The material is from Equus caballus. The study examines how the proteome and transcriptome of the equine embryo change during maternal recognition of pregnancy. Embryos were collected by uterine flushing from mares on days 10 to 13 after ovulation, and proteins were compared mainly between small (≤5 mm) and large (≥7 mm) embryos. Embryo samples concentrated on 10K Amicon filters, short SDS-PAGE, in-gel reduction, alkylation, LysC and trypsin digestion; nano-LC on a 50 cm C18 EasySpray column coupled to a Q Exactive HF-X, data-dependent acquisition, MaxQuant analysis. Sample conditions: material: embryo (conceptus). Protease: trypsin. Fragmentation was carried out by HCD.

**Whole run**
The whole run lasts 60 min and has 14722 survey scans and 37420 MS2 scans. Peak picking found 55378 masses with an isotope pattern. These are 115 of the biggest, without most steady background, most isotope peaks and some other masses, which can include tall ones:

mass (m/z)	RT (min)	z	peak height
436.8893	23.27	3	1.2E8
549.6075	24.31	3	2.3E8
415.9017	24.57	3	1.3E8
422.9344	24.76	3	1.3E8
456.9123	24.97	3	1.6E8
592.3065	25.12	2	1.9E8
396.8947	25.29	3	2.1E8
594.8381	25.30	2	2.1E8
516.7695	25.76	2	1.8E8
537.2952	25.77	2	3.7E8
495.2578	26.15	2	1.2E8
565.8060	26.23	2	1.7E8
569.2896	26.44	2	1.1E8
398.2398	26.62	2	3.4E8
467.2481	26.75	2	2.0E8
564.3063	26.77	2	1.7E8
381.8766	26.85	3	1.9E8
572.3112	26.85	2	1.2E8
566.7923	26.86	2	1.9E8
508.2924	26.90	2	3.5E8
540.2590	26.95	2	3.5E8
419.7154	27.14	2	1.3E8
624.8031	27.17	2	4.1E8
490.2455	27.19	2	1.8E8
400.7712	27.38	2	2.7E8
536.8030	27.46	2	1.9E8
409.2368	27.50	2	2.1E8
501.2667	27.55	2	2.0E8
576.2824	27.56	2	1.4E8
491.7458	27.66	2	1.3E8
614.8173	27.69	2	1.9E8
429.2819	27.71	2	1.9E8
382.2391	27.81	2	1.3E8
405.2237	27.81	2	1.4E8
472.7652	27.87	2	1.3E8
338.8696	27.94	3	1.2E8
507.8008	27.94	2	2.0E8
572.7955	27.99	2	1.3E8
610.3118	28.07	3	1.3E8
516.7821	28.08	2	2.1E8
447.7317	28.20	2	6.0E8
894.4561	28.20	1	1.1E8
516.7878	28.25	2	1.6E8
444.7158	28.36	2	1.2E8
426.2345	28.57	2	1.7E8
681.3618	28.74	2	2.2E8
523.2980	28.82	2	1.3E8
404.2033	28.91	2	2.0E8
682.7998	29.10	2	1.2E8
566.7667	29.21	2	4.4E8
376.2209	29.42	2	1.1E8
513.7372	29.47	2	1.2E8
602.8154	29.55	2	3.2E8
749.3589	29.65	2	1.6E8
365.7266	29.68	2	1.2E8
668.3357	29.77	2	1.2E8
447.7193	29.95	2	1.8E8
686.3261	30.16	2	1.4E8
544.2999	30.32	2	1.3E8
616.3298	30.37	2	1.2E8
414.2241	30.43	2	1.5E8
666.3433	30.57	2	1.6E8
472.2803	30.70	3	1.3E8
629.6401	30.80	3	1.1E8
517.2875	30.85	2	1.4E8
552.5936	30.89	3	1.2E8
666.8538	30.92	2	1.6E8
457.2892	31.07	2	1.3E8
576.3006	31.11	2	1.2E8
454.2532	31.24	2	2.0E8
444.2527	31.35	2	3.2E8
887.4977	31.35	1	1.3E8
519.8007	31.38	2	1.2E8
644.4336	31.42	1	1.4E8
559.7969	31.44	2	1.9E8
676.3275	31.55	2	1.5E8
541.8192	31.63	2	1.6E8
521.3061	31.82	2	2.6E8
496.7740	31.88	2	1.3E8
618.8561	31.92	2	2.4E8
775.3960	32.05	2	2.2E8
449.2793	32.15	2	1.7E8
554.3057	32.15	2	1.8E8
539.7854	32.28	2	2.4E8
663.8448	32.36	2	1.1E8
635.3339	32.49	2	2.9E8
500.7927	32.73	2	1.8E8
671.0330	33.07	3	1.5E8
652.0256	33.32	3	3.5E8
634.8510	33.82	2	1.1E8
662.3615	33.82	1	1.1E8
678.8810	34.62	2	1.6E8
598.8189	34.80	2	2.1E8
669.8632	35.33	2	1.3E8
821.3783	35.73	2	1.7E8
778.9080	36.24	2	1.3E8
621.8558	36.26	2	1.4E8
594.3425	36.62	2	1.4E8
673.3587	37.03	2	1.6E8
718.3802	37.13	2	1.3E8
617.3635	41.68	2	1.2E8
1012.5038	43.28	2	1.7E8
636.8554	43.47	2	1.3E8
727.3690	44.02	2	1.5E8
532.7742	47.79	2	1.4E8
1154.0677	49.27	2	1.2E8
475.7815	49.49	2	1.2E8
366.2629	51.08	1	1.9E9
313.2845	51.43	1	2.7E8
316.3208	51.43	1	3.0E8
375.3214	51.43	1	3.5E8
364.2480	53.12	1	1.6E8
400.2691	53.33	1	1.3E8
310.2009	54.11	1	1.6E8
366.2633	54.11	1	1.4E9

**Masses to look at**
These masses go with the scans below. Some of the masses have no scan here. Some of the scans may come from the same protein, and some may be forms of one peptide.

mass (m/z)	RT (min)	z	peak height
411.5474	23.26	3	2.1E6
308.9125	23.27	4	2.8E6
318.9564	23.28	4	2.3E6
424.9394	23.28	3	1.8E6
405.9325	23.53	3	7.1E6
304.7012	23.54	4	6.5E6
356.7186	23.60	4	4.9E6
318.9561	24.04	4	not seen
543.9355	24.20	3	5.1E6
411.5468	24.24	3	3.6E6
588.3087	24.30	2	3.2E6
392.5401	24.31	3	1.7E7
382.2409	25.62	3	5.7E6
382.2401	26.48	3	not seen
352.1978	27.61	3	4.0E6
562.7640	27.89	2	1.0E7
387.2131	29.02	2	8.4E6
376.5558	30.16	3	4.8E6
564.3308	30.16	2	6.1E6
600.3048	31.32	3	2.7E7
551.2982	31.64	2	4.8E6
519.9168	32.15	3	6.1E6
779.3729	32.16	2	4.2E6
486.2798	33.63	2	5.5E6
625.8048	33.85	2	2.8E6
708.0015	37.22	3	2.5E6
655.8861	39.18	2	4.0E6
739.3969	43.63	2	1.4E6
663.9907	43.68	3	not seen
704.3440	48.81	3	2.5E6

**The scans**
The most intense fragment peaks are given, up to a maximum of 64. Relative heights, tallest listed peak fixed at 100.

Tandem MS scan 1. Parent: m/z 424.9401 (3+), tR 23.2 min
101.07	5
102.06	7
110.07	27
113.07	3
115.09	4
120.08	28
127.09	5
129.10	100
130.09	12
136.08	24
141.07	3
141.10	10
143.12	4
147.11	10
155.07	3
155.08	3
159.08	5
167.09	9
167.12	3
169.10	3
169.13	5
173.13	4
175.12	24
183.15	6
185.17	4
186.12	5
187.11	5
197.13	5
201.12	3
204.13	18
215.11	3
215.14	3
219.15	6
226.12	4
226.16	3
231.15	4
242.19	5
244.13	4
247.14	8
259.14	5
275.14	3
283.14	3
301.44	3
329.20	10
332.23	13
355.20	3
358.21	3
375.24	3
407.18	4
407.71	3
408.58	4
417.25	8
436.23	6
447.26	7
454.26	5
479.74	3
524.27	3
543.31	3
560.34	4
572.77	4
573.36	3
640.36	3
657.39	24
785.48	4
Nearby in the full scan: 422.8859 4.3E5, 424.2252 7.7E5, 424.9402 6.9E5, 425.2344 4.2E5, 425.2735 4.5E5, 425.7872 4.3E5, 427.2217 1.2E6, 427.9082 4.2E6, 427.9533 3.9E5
Plausible peptides:
  KFVIKPIDKK[Carbamidomethyl] (tentative)
  KFVIKPIDK[Carbamidomethyl]K (doubtful)
These differ only in where the modification sits.
From: Ezrin (EZR, F7BPT4), if the peptide is right
Labelled peaks for the first candidate:
120.08,F immonium
186.12,y1-H2O
187.11,y1-NH3
204.13,y1
259.14,b2-NH3
329.20,y5++
332.23,y2
358.21,b3-NH3
375.24,b3
447.26,y3
454.26,int. KPID
543.31,y4-NH3
560.34,y4
640.36,y5-NH3
657.39,y5
785.48,y6

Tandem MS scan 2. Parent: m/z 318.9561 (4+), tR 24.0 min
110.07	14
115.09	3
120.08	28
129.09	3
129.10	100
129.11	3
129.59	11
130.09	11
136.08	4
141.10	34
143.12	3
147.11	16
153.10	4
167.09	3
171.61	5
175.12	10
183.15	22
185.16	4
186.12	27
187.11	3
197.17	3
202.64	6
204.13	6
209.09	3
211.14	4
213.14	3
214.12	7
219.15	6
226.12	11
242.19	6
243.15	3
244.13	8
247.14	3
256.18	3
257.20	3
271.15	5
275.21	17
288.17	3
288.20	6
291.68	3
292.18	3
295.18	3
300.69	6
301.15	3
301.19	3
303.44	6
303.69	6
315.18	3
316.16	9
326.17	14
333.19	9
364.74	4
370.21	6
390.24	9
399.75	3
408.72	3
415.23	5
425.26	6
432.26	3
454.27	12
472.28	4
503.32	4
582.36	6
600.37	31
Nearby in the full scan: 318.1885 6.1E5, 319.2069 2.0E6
Plausible peptides:
  [Carbamidomethyl]-KFVIKPIDKK (leaning)
  K[Carbamidomethyl]FVIKPIDKK (doubtful)
These differ only in where the modification sits.
From: Ezrin (EZR, F7BPT4)
Labelled peaks for the first candidate:
120.08,F immonium
129.10,y1-H2O
129.59,y2-NH3++
130.09,y1-NH3
147.11,y1
186.12,b1
187.11,y3-NH3++
211.14,y7++++
257.20,y2-H2O
275.21,y2
291.68,y5-H2O++
300.69,y5++
315.18,b2-H2O
316.16,b2-NH3
326.17,int. PID
333.19,b2
364.74,y6++
390.24,y3
415.23,b3-NH3
432.26,b3
454.27,int. KPID
503.32,y4
582.36,y5-H2O
600.37,y5

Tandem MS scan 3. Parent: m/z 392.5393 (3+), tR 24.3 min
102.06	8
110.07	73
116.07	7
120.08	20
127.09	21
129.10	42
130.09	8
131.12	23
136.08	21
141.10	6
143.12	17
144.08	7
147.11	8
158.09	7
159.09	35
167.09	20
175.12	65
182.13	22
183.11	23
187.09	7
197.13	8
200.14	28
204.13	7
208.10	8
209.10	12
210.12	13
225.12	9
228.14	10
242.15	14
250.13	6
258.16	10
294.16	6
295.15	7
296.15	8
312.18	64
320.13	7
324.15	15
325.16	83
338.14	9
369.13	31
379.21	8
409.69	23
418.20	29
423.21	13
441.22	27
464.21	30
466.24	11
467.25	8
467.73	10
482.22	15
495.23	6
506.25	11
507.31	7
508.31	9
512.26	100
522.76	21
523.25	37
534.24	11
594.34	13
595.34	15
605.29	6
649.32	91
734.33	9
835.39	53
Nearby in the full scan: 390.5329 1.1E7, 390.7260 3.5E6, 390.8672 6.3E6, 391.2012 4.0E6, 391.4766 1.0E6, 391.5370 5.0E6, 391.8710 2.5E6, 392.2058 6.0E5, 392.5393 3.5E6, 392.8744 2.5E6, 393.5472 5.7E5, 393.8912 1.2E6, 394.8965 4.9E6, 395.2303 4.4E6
Plausible peptides:
  IQVWHAEHR (confident)
From: Ezrin (EZR, F7BPT4)
Labelled peaks:
102.06,E immonium
110.07,H immonium
158.09,y1-NH3
159.09,W immonium
175.12,y1
200.14,int. QV-CO
209.10,int. HA
225.12,b2-NH3
228.14,int. QV
242.15,b2
295.15,y2-NH3
296.15,int. WH-CO
312.18,y2
320.13,int. HAE-H2O
324.15,int. WH
325.16,y5++
338.14,int. HAE
409.69,y6-NH3++
418.20,y6++
423.21,y3-H2O
441.22,y3
467.73,y7++
495.23,y4-NH3
512.26,y4
522.76,y8-H2O++
523.25,y8-NH3++
649.32,y5
835.39,y6

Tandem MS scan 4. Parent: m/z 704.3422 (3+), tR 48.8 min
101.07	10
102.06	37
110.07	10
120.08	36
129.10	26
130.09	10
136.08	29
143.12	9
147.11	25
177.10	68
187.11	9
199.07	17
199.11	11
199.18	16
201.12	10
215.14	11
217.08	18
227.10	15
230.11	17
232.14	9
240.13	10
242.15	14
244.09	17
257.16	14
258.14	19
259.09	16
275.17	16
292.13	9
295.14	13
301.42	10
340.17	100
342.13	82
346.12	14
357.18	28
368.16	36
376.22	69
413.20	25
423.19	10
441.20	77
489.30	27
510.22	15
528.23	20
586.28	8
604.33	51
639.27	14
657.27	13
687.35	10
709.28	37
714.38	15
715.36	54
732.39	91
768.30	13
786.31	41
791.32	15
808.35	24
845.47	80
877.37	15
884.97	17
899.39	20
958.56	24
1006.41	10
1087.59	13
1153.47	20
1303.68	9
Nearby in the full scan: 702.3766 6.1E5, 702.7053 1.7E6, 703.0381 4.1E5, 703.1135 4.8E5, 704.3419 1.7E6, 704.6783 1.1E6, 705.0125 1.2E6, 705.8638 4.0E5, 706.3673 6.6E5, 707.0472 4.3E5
Plausible peptides:
  [Carbamidomethyl]-FYPEDVSEELIQDITQK (tentative)
From: Ezrin (EZR, F7BPT4), if the peptide is right
Labelled peaks:
101.07,Q immonium
102.06,E immonium
120.08,F immonium
129.10,y1-H2O
130.09,y1-NH3
136.08,Y immonium
147.11,y1
177.10,a1
187.11,int. VS
199.07,int. SE-H2O
199.11,int. PE-CO
215.14,int. IT
217.08,int. SE
227.10,int. PE
230.11,int. TQ
242.15,int. IQ
244.09,int. QD
257.16,y2-H2O
258.14,y2-NH3
259.09,int. EE
275.17,y2
340.17,a2
342.13,int. PED
346.12,int. SEE
357.18,int. IQD
368.16,b2
376.22,y3
441.20,int. PEDV
489.30,y4
528.23,int. PEDVS
604.33,y5
657.27,int. PEDVSE
709.28,b5
714.38,y6-H2O
715.36,y6-NH3
732.39,y6
808.35,b6
845.47,y7
877.37,b7-H2O
958.56,y8
1006.41,b8-H2O
1087.59,y9
1153.47,b9
1303.68,y11

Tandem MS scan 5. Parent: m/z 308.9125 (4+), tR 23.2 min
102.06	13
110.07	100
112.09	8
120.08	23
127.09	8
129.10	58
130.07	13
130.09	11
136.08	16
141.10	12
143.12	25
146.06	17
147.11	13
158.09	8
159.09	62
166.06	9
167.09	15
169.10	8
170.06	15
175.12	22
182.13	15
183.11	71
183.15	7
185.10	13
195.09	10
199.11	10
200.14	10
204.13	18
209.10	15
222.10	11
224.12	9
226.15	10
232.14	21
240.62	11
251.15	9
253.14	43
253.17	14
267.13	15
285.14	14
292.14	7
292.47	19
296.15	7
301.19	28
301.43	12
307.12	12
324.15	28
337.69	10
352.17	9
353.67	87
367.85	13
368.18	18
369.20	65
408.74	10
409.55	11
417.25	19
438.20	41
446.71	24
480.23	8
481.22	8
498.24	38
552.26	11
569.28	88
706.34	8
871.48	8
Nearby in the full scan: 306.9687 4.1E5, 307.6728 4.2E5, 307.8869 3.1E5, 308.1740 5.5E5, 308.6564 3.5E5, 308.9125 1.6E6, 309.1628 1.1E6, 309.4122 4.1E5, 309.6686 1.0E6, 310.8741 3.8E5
Relative to scan 3, this peptide measures about 57.02 Da heavier. The peaks in common include scan 3's y1. Shifted by that mass, divided by the ion's charge: scan 3's y2 to 369.20, y3 to 498.24, y4 to 569.28, y5 to 706.34, y5++ to 353.67.
Plausible peptides:
  IQVWHAEH[Carbamidomethyl]R (leaning)
From: Ezrin (EZR, F7BPT4), if the peptide is right
Labelled peaks:
102.06,E immonium
110.07,H immonium
112.09,R-NH3 immonium
158.09,y1-NH3
159.09,W immonium
175.12,y1
185.10,y2++
209.10,int. HA
240.62,y3-H2O++
285.14,y4++
296.15,int. WH-CO
324.15,int. WH
352.17,y2-NH3
353.67,y5++
369.20,y2
438.20,y6-NH3++
446.71,y6++
480.23,y3-H2O
481.22,y3-NH3
498.24,y3
552.26,y4-NH3
569.28,y4
706.34,y5

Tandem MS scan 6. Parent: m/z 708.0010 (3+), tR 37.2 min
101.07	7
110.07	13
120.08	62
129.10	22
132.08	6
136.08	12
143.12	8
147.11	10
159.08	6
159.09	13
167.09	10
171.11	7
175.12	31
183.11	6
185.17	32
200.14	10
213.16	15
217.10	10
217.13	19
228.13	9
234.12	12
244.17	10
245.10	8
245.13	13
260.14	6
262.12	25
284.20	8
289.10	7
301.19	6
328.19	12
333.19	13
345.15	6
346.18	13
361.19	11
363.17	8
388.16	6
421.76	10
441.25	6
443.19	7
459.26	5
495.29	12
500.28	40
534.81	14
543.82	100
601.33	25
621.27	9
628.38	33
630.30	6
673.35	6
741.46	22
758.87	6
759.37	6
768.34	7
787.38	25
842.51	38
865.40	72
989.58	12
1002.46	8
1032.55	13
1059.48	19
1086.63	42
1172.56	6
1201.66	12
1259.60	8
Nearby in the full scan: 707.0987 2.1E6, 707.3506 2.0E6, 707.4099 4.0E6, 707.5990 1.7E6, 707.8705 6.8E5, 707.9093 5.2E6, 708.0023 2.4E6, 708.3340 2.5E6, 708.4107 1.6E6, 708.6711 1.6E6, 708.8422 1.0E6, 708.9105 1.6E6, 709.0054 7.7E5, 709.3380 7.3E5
Plausible peptides:
  FNTWGGSLSLGHPFGATGC[Carbamidomethyl]R (confident)
From: Trifunctional enzyme subunit beta, mitochondrial (HADHB, A0A9L0RW11)
Labelled peaks:
110.07,H immonium
120.08,F immonium
159.09,W immonium
175.12,y1
234.12,a2
262.12,b2
345.15,b3-H2O
363.17,b3
388.16,int. WGGS
621.27,y6
630.30,y12++
758.87,y15++
759.37,y15++ 13C
787.38,y16++
865.40,y8
1002.46,y9
1059.48,y10
1172.56,y11
1259.60,y12
Probably mixed in: VLDPFTIKPLDR [z=2] - b2 213.16, y4 500.28, y5 628.38, y6 741.46, y7 842.51, y9 1086.63, y10 1201.66

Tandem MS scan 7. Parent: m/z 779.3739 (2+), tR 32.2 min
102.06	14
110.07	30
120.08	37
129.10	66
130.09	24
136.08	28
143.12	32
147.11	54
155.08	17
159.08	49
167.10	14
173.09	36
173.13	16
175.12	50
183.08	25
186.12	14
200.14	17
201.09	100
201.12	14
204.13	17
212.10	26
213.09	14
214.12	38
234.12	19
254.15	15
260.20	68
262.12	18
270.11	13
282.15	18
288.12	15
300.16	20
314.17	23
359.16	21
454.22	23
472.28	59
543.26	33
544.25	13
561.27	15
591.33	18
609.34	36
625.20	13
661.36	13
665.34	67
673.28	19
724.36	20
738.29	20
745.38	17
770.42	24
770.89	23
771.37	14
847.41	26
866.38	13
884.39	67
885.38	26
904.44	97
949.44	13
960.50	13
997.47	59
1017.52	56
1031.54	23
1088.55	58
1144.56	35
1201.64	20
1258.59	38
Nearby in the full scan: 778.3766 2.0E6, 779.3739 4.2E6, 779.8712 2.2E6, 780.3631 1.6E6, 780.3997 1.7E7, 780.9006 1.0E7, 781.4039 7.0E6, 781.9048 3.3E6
Plausible peptides:
  EAVNFIC[Carbamidomethyl]DHPDIK (confident)
From: Methylmalonate-semialdehyde/malonate-semialdehyde dehydrogenase [acylating], mitochondrial (ALDH6A1, A0A3Q2KSA1)
Labelled peaks:
102.06,a1
110.07,H immonium
120.08,F immonium
129.10,y1-H2O
130.09,y1-NH3
147.11,y1
173.09,a2
183.08,b2-H2O
186.12,int. VN-CO
201.09,b2
213.09,int. PD
214.12,int. VN
234.12,int. NF-CO
260.20,y2
262.12,int. NF
282.15,b3-H2O
300.16,b3
472.28,y4
543.26,b5-H2O
544.25,b5-NH3
561.27,b5
591.33,y5-H2O
609.34,y5
724.36,y6
866.38,y7-H2O
884.39,y7
997.47,y8
1144.56,y9
1258.59,y10

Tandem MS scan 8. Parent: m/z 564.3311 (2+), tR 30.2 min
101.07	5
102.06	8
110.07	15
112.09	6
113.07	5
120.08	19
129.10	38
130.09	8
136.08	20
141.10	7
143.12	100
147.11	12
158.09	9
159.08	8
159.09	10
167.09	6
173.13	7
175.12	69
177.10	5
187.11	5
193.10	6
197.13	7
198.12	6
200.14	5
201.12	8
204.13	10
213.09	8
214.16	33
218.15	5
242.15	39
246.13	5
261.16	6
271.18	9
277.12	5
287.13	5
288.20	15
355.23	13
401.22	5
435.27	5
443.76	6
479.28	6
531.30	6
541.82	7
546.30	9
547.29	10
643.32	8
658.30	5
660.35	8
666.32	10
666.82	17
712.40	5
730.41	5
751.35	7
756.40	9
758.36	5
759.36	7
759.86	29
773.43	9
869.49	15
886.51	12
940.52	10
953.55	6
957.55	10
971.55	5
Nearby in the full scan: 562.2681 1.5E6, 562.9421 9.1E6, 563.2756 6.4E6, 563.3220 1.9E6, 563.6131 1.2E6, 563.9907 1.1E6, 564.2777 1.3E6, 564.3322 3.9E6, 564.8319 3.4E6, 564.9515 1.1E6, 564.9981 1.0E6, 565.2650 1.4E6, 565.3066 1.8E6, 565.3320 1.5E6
Plausible peptides:
  [Carbamidomethyl]-IALLEEARR (fairly confident)
From: Ezrin (EZR, F7BPT4)
Labelled peaks:
102.06,E immonium
112.09,R-NH3 immonium
143.12,a1
158.09,y1-NH3
175.12,y1
214.16,a2
242.15,b2
355.23,b3
443.76,y7++
479.28,y8++
531.30,y4
643.32,y5-NH3
660.35,y5
756.40,y6-NH3
773.43,y6
869.49,y7-NH3
886.51,y7
940.52,y8-NH3
953.55,b8
957.55,y8

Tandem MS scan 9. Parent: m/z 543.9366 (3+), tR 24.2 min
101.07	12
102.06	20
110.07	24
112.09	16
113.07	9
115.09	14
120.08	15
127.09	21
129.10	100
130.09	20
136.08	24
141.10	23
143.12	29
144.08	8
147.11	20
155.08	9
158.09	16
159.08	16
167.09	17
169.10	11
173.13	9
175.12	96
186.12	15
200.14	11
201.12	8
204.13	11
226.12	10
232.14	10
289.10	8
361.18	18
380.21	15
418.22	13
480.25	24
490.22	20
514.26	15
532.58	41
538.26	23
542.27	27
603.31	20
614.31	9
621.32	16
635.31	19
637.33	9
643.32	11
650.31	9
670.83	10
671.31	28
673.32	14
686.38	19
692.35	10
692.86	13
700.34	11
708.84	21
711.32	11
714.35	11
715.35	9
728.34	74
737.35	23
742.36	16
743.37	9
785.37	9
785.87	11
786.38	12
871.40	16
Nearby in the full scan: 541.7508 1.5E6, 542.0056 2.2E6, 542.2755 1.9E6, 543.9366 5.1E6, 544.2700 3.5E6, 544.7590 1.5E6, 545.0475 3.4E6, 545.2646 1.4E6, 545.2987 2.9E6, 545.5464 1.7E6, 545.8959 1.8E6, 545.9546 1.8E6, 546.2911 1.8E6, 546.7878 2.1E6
Plausible peptides:
  [Carbamidomethyl]-RAQEEAERLEADR (tentative)
  RAQE[Carbamidomethyl]EAERLEADR (doubtful)
These differ only in where the modification sits.
From: Ezrin (EZR, F7BPT4), if the peptide is right
Labelled peaks for the first candidate:
101.07,Q immonium
102.06,E immonium
112.09,R-NH3 immonium
158.09,y1-NH3
175.12,y1
361.18,y3
380.21,y6++
480.25,y8++
490.22,y4
538.26,prec-NH3+++
542.27,b4
603.31,y5
635.31,b10++
643.32,a5
670.83,b11++
671.31,b5
673.32,y11++
708.84,y12++
728.34,b12++

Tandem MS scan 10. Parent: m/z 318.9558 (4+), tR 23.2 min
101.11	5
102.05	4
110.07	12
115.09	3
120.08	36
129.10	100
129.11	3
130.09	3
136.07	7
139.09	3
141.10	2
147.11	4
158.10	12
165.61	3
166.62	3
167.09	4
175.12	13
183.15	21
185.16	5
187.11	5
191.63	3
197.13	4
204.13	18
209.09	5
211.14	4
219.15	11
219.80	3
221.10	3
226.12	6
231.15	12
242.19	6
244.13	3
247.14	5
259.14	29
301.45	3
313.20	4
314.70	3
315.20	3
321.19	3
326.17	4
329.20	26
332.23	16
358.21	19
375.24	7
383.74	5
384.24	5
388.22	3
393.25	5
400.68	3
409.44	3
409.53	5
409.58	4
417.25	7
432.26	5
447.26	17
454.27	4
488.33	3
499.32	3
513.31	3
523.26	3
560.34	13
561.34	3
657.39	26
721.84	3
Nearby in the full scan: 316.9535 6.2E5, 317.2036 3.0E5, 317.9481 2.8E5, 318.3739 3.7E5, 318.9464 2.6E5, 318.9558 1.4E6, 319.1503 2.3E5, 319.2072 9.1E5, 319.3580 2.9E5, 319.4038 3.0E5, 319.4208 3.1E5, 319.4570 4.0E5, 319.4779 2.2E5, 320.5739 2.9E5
Plausible peptides:
  KFVIKPIDKK[Carbamidomethyl] (tentative)
  KFVIKPIDK[Carbamidomethyl]K (doubtful)
These differ only in where the modification sits.
From: Ezrin (EZR, F7BPT4), if the peptide is right
Labelled peaks for the first candidate:
101.11,a1
120.08,F immonium
158.10,y2-NH3++
166.62,y2++
183.15,int. PI-CO
187.11,y1-NH3
204.13,y1
211.14,int. PI
219.15,int. FV-CO
219.80,y5+++
242.19,int. IK
244.13,int. DK
247.14,int. FV
259.14,b2-NH3
314.70,prec-NH3++++
315.20,y2-NH3
326.17,int. PID
329.20,y5++
332.23,y2
358.21,b3-NH3
375.24,b3
384.24,y6-H2O++
393.25,y6++
447.26,y3
454.27,int. KPID
488.33,b4
499.32,y8++
560.34,y4
657.39,y5

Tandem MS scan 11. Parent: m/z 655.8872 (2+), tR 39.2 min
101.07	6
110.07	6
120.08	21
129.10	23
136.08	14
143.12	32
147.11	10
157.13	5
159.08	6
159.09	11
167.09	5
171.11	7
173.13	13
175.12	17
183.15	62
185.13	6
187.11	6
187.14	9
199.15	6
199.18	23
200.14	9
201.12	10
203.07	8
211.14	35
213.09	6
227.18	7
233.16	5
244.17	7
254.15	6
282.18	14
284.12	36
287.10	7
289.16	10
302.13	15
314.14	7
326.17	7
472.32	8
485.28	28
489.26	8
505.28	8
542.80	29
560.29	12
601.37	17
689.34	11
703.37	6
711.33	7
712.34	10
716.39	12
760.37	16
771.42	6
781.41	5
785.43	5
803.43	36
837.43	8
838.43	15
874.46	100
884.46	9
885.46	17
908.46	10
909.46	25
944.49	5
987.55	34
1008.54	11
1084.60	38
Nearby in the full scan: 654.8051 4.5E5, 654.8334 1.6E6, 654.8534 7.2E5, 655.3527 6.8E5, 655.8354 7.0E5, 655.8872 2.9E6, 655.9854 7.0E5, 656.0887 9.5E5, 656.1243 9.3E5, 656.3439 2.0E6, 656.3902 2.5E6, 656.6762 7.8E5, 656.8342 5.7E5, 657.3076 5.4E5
Plausible peptides:
  LLPLASDEALIR (confident)
From: Alpha-1,4 glucan phosphorylase (PYGB, F6ZD04)
Labelled peaks:
175.12,y1
199.18,a2
227.18,b2
282.18,int. PLA
472.32,y4
542.80,y10++
601.37,y5
716.39,y6
803.43,y7
874.46,y8
987.55,y9
1084.60,y10

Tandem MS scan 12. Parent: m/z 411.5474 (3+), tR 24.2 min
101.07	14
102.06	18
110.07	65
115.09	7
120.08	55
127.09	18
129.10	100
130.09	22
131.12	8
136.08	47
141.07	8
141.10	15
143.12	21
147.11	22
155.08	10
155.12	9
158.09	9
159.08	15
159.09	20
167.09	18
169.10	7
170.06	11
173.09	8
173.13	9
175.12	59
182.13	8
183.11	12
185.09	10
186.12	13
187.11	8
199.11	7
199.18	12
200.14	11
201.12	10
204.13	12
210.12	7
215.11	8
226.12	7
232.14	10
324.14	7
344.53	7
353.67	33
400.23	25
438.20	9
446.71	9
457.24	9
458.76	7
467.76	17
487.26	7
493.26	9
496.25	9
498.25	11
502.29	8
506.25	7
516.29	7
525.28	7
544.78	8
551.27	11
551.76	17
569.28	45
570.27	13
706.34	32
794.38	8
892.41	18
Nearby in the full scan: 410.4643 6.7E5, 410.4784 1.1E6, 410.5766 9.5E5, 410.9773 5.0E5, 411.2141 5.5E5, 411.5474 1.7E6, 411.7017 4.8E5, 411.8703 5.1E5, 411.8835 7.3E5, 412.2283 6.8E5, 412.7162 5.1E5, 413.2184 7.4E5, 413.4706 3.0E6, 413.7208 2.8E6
Plausible peptides:
  IQVWHAEH[Carbamidomethyl]R (tentative)
  IQVWHAE[Carbamidomethyl]HR (doubtful)
These differ only in where the modification sits.
From: Ezrin (EZR, F7BPT4), if the peptide is right
Labelled peaks for the first candidate:
101.07,Q immonium
102.06,E immonium
110.07,H immonium
158.09,y1-NH3
159.09,W immonium
175.12,y1
353.67,y5++
438.20,y6-NH3++
446.71,y6++
496.25,y7++
498.25,y3
551.27,y4-H2O
551.76,y8-NH3++
569.28,y4
706.34,y5
892.41,y6

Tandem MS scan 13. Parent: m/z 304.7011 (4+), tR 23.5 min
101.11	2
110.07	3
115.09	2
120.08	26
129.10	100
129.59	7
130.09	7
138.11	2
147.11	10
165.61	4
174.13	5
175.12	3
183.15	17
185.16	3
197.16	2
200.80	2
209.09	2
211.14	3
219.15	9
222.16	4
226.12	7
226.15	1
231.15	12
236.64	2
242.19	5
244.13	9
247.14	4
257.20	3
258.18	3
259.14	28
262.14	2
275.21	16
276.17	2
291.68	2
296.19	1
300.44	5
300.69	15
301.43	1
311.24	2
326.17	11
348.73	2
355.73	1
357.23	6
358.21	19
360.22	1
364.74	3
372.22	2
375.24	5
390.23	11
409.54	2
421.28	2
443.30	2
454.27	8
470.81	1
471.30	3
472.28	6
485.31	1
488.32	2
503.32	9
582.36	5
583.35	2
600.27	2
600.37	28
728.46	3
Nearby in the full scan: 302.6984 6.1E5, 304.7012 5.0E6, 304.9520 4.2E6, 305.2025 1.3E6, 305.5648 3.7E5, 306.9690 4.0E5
Plausible peptides:
  KFVIKPIDKK (confident)
From: Ezrin (EZR, F7BPT4)
Labelled peaks:
101.11,a1
120.08,F immonium
129.10,y1-H2O
129.59,y2-NH3++
130.09,y1-NH3
138.11,y2++
147.11,y1
200.80,y5+++
211.14,y7++++
219.15,int. FV-CO
226.15,int. KP
242.19,int. IK
244.13,int. DK
247.14,int. FV
257.20,y2-H2O
258.18,y2-NH3
259.14,b2-NH3
275.21,y2
276.17,b2
291.68,y5-H2O++
300.44,prec-NH3++++
300.69,y5++
326.17,int. PID
348.73,b6-NH3++
355.73,y6-H2O++
357.23,b6++
358.21,b3-NH3
364.74,y6++
372.22,y3-H2O
375.24,b3
390.23,y3
421.28,y7++
454.27,int. KPID
470.81,y8++
471.30,b8++
485.31,y4-H2O
488.32,b4
503.32,y4
582.36,y5-H2O
583.35,y5-NH3
600.37,y5
728.46,y6

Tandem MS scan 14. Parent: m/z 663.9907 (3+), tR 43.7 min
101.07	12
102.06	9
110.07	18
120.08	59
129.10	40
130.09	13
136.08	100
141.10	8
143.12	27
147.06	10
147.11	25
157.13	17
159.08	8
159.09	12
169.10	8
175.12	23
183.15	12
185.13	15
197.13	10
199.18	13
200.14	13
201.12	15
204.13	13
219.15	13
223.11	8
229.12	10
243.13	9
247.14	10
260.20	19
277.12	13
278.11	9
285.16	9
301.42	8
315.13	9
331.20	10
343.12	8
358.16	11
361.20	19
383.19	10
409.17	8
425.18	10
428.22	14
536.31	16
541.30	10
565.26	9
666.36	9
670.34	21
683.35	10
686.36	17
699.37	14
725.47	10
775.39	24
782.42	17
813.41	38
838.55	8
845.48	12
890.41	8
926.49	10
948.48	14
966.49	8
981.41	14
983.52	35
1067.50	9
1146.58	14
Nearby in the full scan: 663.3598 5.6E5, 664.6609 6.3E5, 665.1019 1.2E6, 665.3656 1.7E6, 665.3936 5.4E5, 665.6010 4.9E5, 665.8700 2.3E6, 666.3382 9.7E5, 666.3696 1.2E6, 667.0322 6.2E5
Plausible peptides: none found

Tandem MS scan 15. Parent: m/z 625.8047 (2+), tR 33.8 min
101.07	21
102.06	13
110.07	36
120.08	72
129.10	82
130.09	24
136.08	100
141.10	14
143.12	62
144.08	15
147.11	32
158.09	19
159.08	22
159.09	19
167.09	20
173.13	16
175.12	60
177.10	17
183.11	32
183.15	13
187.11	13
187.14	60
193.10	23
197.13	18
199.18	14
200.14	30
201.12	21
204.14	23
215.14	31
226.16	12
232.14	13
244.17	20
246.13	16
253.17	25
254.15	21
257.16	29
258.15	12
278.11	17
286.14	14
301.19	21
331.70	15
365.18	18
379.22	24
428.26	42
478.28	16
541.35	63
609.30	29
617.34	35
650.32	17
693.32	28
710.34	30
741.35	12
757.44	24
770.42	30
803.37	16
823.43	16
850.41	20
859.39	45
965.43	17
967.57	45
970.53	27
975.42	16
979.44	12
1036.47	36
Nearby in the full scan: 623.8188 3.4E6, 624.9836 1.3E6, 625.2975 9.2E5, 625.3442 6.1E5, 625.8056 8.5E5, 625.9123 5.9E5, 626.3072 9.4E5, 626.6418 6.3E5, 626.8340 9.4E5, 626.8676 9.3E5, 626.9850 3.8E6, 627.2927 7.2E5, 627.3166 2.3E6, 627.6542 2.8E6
Plausible peptides:
  TLADAEGD[Carbamidomethyl]VFR (tentative)
From: Methylmalonate-semialdehyde/malonate-semialdehyde dehydrogenase [acylating], mitochondrial (ALDH6A1, A0A3Q2KSA1), if the peptide is right
Labelled peaks:
102.06,E immonium
120.08,F immonium
158.09,y1-NH3
175.12,y1
187.14,a2
197.13,b2-H2O
215.14,b2
650.32,y5
850.41,y7
965.43,y8
1036.47,y9

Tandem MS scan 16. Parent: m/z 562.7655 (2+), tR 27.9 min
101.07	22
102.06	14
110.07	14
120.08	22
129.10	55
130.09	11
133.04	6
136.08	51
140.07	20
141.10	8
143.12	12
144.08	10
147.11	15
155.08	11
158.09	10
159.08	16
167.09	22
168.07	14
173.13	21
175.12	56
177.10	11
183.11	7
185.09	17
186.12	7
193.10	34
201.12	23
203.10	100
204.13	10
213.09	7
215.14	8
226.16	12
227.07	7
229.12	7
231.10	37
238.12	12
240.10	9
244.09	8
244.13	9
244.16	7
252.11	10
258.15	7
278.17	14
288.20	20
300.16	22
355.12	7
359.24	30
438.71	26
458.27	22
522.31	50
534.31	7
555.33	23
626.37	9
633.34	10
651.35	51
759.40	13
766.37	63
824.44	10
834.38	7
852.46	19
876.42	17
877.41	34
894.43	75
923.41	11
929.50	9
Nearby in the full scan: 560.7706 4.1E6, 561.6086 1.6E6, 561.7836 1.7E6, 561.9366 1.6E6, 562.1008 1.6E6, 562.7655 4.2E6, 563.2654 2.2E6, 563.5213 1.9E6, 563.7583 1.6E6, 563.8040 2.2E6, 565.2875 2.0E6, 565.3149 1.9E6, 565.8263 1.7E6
Plausible peptides:
  TEQDEYALR (confident)
From: Trifunctional enzyme subunit beta, mitochondrial (HADHB, A0A9L0RW11)
Labelled peaks:
101.07,Q immonium
102.06,E immonium
136.08,Y immonium
158.09,y1-NH3
175.12,y1
203.10,a2
213.09,b2-H2O
231.10,b2
244.09,int. QD
288.20,y2
359.24,y3
438.71,y7-H2O++
522.31,y4
633.34,y5-H2O
651.35,y5
766.37,y6
876.42,y7-H2O
877.41,y7-NH3
894.43,y7

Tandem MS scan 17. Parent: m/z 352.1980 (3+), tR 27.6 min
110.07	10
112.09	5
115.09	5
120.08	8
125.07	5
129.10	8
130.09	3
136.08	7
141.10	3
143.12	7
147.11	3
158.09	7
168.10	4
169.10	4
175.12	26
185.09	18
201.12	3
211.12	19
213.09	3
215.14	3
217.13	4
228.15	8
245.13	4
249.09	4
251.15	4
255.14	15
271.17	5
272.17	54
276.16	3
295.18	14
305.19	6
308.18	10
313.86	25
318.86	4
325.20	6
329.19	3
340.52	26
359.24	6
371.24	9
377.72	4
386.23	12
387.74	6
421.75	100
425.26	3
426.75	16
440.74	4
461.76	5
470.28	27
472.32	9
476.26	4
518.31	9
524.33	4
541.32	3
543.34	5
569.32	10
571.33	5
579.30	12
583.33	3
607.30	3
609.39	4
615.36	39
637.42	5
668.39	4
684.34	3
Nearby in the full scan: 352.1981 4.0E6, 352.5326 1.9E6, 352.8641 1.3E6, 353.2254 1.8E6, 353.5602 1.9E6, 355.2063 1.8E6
Plausible peptides:
  DPARPFVPR (confident)
From: Alpha-1,4 glucan phosphorylase (PYGB, F6ZD04)
Labelled peaks:
112.09,R-NH3 immonium
120.08,F immonium
141.10,int. PA-CO
158.09,y1-NH3
169.10,int. PA
175.12,y1
185.09,a2
213.09,b2
217.13,int. PF-CO
228.15,int. AR
245.13,int. PF
255.14,y2-NH3
272.17,y2
308.18,y5++
313.86,y8+++
325.20,int. PAR
371.24,y3
377.72,y6-NH3++
386.23,y6++
421.75,y7++
470.28,y8++
518.31,y4
569.32,int. PARPF
615.36,y5
668.39,int. PARPFV
684.34,b6

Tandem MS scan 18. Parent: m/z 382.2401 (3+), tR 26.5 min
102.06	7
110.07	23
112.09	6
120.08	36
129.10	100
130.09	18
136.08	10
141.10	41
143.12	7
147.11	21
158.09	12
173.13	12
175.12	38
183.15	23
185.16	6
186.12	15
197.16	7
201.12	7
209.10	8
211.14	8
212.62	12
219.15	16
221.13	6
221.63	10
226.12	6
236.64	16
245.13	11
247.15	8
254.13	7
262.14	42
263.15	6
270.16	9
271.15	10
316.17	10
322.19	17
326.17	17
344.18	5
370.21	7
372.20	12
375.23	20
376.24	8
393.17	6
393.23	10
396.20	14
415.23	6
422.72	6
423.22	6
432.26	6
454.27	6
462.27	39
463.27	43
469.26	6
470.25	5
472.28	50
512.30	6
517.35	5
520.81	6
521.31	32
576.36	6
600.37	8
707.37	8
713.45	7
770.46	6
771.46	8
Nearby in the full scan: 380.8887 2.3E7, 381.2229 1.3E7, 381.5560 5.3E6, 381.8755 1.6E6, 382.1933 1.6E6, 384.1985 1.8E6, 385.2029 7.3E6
Plausible peptides:
  [Carbamidomethyl]-KFVIKPIDK (leaning)
  K[Carbamidomethyl]FVIKPIDK (doubtful)
These differ only in where the modification sits.
From: Ezrin (EZR, F7BPT4)
Labelled peaks for the first candidate:
120.08,F immonium
129.10,y1-H2O
130.09,y1-NH3
147.11,y1
158.09,b2-H2O++
186.12,b1
236.64,y4++
262.14,y2
316.17,b2-NH3
326.17,int. PID
375.23,y3
376.24,prec-H2O+++
415.23,b3-NH3
432.26,b3
454.27,y4-H2O
472.28,y4
600.37,y5
713.45,y6

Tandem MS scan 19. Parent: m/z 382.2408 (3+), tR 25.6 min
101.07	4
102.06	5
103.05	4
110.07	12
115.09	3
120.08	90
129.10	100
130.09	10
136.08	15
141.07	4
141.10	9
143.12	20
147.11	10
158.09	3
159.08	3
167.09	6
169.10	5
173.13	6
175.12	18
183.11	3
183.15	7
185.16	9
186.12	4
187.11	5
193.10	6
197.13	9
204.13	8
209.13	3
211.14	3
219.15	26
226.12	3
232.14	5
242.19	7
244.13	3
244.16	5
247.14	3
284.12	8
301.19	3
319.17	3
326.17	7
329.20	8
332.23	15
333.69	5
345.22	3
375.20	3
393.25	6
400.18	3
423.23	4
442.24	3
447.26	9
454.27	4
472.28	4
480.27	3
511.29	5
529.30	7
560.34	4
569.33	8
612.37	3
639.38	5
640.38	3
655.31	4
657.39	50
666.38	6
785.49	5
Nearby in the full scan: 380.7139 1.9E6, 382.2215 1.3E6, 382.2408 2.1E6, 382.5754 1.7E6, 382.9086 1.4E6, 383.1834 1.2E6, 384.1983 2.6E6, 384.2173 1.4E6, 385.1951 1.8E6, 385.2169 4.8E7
Relative to scan 13, this peptide measures about 71.07 Da lighter. Recurring here: scan 13's y1. Moved by the same mass, divided by the ion's charge: scan 13's y6 to 657.39 (y5 here), y6++ to 329.20 (y5++ here).
Plausible peptides:
  FVIKPIDK[Carbamidomethyl]K (leaning)
From: Ezrin (EZR, F7BPT4), if the peptide is right
Labelled peaks:
120.08,F immonium
129.10,y1-H2O
130.09,y1-NH3
147.11,y1
219.15,a2
247.14,b2
326.17,int. PID
329.20,y5++
332.23,y2
393.25,y6++
447.26,y3
511.29,int. PIDK[Carbamidomethyl]
560.34,y4
639.38,y5-H2O
657.39,y5
785.49,y6

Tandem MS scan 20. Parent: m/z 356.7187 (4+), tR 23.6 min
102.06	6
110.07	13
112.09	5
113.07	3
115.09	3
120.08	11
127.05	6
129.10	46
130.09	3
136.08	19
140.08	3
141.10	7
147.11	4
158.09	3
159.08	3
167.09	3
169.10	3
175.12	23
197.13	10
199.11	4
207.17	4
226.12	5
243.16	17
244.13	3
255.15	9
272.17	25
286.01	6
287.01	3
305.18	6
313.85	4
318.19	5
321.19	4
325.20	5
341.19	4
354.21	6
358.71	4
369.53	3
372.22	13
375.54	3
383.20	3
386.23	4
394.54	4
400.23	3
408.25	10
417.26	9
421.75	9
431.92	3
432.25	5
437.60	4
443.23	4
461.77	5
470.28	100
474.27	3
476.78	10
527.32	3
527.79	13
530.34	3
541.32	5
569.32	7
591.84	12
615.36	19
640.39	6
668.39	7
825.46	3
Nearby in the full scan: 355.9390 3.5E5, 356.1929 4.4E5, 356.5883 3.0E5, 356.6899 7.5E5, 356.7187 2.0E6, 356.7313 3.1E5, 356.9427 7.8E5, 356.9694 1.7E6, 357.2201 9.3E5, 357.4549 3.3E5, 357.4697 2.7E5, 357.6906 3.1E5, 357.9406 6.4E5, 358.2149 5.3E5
Against scan 17, the neutral mass is about 369.27 Da heavier. Shared peaks include scan 17's y1, y2, y5, y6++, y7++, y8++ and y8+++.
Plausible peptides:
  IKKDPARPFVPR (confident)
From: Alpha-1,4 glucan phosphorylase (PYGB, F6ZD04)
Labelled peaks:
112.09,R-NH3 immonium
120.08,F immonium
141.10,int. PA-CO
158.09,y1-NH3
169.10,int. PA
175.12,y1
197.13,int. VP
243.16,b4++
244.13,int. KD
255.15,y2-NH3
272.17,y2
313.85,y8+++
325.20,int. PAR
354.21,y3-NH3
372.22,int. KKD
386.23,y6++
421.75,y7++
437.60,y11+++
461.77,y8-NH3++
470.28,y8++
527.32,b9++
527.79,y9++
569.32,int. PARPF
591.84,y10++
615.36,y5
668.39,int. PARPFV
825.46,y7-NH3

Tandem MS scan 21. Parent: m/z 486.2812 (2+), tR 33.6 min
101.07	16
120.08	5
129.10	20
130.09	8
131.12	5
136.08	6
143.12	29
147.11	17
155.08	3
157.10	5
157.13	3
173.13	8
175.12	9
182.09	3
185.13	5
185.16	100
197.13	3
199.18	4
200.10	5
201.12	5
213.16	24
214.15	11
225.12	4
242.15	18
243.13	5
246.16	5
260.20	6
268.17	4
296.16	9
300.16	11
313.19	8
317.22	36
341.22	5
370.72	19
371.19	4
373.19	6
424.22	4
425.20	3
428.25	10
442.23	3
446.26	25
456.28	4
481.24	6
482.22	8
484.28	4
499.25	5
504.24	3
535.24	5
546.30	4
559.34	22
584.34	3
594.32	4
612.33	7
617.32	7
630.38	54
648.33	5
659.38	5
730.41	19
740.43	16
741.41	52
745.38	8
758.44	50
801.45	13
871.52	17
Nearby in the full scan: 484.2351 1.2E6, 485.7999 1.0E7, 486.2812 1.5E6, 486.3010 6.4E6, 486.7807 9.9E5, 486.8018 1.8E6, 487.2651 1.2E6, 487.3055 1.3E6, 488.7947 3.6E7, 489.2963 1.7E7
Against scan 8, the neutral mass is about 156.10 Da lighter. The peaks in common include that scan's b2 and y1. Shifted by that mass: scan 8's y5 to 504.24 (y4 here), y6 to 617.32 (y5 here), y7 to 730.41 (y6 here), y8 to 801.45 (y7 here).
Plausible peptides:
  [Carbamidomethyl]-IALLEEAR (leaning)
From: Ezrin (EZR, F7BPT4), if the peptide is right
Labelled peaks:
143.12,a1
175.12,y1
214.15,a2
242.15,b2
246.16,y2
504.24,y4
617.32,y5
730.41,y6
801.45,y7

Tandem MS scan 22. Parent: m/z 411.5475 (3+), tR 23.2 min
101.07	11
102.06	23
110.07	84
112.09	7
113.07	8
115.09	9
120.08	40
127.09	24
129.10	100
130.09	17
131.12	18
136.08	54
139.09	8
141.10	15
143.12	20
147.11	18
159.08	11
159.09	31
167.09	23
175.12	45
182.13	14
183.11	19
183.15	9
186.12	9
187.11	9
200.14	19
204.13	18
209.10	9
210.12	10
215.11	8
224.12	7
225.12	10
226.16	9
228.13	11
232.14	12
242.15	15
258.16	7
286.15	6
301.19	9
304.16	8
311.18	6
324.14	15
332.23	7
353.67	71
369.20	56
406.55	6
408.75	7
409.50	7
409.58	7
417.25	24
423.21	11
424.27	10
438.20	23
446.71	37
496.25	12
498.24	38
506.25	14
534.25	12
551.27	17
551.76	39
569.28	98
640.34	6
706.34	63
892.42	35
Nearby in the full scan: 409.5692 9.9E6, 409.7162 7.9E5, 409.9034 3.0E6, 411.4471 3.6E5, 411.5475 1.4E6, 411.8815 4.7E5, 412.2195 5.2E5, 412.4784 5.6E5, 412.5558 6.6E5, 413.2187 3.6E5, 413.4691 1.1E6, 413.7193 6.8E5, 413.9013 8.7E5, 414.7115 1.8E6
Compared with scan 3, this peptide measures about 57.02 Da heavier. The peaks in common include that scan's b2 and y1. Moved by the same mass, divided by the ion's charge: scan 3's y2 to 369.20, y3 to 498.24, y4 to 569.28, y5 to 706.34, y5++ to 353.67.
Plausible peptides:
  IQVWHAEH[Carbamidomethyl]R (leaning)
From: Ezrin (EZR, F7BPT4), if the peptide is right
Labelled peaks:
101.07,Q immonium
102.06,E immonium
110.07,H immonium
112.09,R-NH3 immonium
159.09,W immonium
175.12,y1
200.14,int. QV-CO
209.10,int. HA
225.12,b2-NH3
228.13,int. QV
242.15,b2
324.14,int. WH
353.67,y5++
369.20,y2
423.21,int. VWH
438.20,y6-NH3++
446.71,y6++
496.25,y7++
498.24,y3
551.27,y4-H2O
551.76,y8-NH3++
569.28,y4
706.34,y5
892.42,y6

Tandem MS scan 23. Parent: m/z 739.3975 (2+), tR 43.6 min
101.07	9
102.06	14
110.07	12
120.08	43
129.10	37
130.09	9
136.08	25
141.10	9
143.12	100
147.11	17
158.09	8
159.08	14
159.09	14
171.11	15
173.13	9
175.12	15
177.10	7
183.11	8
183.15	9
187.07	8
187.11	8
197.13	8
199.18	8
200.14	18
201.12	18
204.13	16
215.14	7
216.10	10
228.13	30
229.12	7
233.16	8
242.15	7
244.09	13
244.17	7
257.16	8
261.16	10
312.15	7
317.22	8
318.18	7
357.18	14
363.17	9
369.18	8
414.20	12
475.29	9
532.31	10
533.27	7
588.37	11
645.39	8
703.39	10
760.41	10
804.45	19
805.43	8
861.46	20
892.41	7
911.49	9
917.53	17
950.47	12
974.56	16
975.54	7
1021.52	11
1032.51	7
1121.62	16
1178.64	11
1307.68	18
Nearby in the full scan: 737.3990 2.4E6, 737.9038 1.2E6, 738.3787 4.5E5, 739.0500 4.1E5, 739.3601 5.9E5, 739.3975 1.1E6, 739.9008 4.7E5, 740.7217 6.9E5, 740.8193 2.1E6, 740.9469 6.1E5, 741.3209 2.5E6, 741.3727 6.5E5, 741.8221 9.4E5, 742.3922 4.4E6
Plausible peptides:
  [Carbamidomethyl]-IGEGFLTDLSQLK (leaning)
From: Alpha-1,4 glucan phosphorylase (PYGB, F6ZD04), if the peptide is right
Labelled peaks:
101.07,Q immonium
102.06,E immonium
120.08,F immonium
129.10,y1-H2O
130.09,y1-NH3
143.12,a1
147.11,y1
159.08,int. GE-CO
171.11,b1
173.13,int. LS-CO
183.11,int. LS-H2O
187.07,int. GE
197.13,int. LT-H2O
200.14,a2
201.12,int. LS
215.14,int. LT
216.10,int. SQ
228.13,b2
229.12,int. DL
233.16,int. FL-CO
242.15,int. QL
244.09,int. GEG
261.16,int. FL
318.18,int. GFL
357.18,b3
414.20,b4
475.29,y4
588.37,y5
804.45,y7
917.53,y8
1121.62,y10
1307.68,y12

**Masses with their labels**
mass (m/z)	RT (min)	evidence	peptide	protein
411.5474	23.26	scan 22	IQVWHAEH[Carbamidomethyl]R (uncertain)	EZR, if the peptide is right
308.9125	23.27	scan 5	IQVWHAEH[Carbamidomethyl]R (uncertain)	EZR, if the peptide is right
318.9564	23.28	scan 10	KFVIKPIDKK[Carbamidomethyl] (only a guess)	EZR, if the peptide is right
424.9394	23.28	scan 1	KFVIKPIDKK[Carbamidomethyl] (only a guess)	EZR, if the peptide is right
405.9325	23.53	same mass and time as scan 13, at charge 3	KFVIKPIDKK	EZR
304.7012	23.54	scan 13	KFVIKPIDKK	EZR
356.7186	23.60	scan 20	IKKDPARPFVPR	PYGB
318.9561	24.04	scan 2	[Carbamidomethyl]-KFVIKPIDKK (site uncertain)	EZR
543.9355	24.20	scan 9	[Carbamidomethyl]-RAQEEAERLEADR (only a guess)	EZR, if the peptide is right
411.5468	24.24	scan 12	IQVWHAEH[Carbamidomethyl]R (only a guess)	EZR, if the peptide is right
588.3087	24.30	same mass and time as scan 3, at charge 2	IQVWHAEHR	EZR
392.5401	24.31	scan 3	IQVWHAEHR	EZR
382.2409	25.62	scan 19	FVIKPIDK[Carbamidomethyl]K (uncertain)	EZR, if the peptide is right
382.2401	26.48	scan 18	[Carbamidomethyl]-KFVIKPIDK (site uncertain)	EZR
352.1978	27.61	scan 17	DPARPFVPR	PYGB
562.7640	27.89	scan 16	TEQDEYALR	HADHB
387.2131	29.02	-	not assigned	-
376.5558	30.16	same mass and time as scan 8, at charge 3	[Carbamidomethyl]-IALLEEARR	EZR
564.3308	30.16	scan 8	[Carbamidomethyl]-IALLEEARR	EZR
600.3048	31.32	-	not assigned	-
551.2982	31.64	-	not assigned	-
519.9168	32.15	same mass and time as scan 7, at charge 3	EAVNFIC[Carbamidomethyl]DHPDIK	ALDH6A1
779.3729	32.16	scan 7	EAVNFIC[Carbamidomethyl]DHPDIK	ALDH6A1
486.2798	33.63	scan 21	[Carbamidomethyl]-IALLEEAR (uncertain)	EZR, if the peptide is right
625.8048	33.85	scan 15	TLADAEGD[Carbamidomethyl]VFR (uncertain)	ALDH6A1, if the peptide is right
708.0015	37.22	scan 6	FNTWGGSLSLGHPFGATGC[Carbamidomethyl]R	HADHB
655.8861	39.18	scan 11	LLPLASDEALIR	PYGB
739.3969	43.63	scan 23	[Carbamidomethyl]-IGEGFLTDLSQLK (uncertain)	PYGB, if the peptide is right
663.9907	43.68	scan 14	not assigned	-
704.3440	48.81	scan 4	[Carbamidomethyl]-FYPEDVSEELIQDITQK (uncertain)	EZR, if the peptide is right

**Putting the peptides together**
- Scans 2, 3, 8, 13 and 18: 4 peptides of Ezrin (EZR, F7BPT4). These scans cover residues 250-258, 332-341 and 506-514 of its 664 residues. Scans 1, 4, 5, 9, 10, 12, 19, 21 and 22 may belong here too.
- Scans 6 and 16: 2 peptides of Trifunctional enzyme subunit beta, mitochondrial (HADHB, A0A9L0RW11). These scans cover residues 317-325 and 495-514 of its 552 residues.
- Scans 11, 17 and 20: 3 peptides of Alpha-1,4 glucan phosphorylase (PYGB, F6ZD04). These scans cover residues 522-533 and 591-602 of its 843 residues. Scan 23 may belong here too.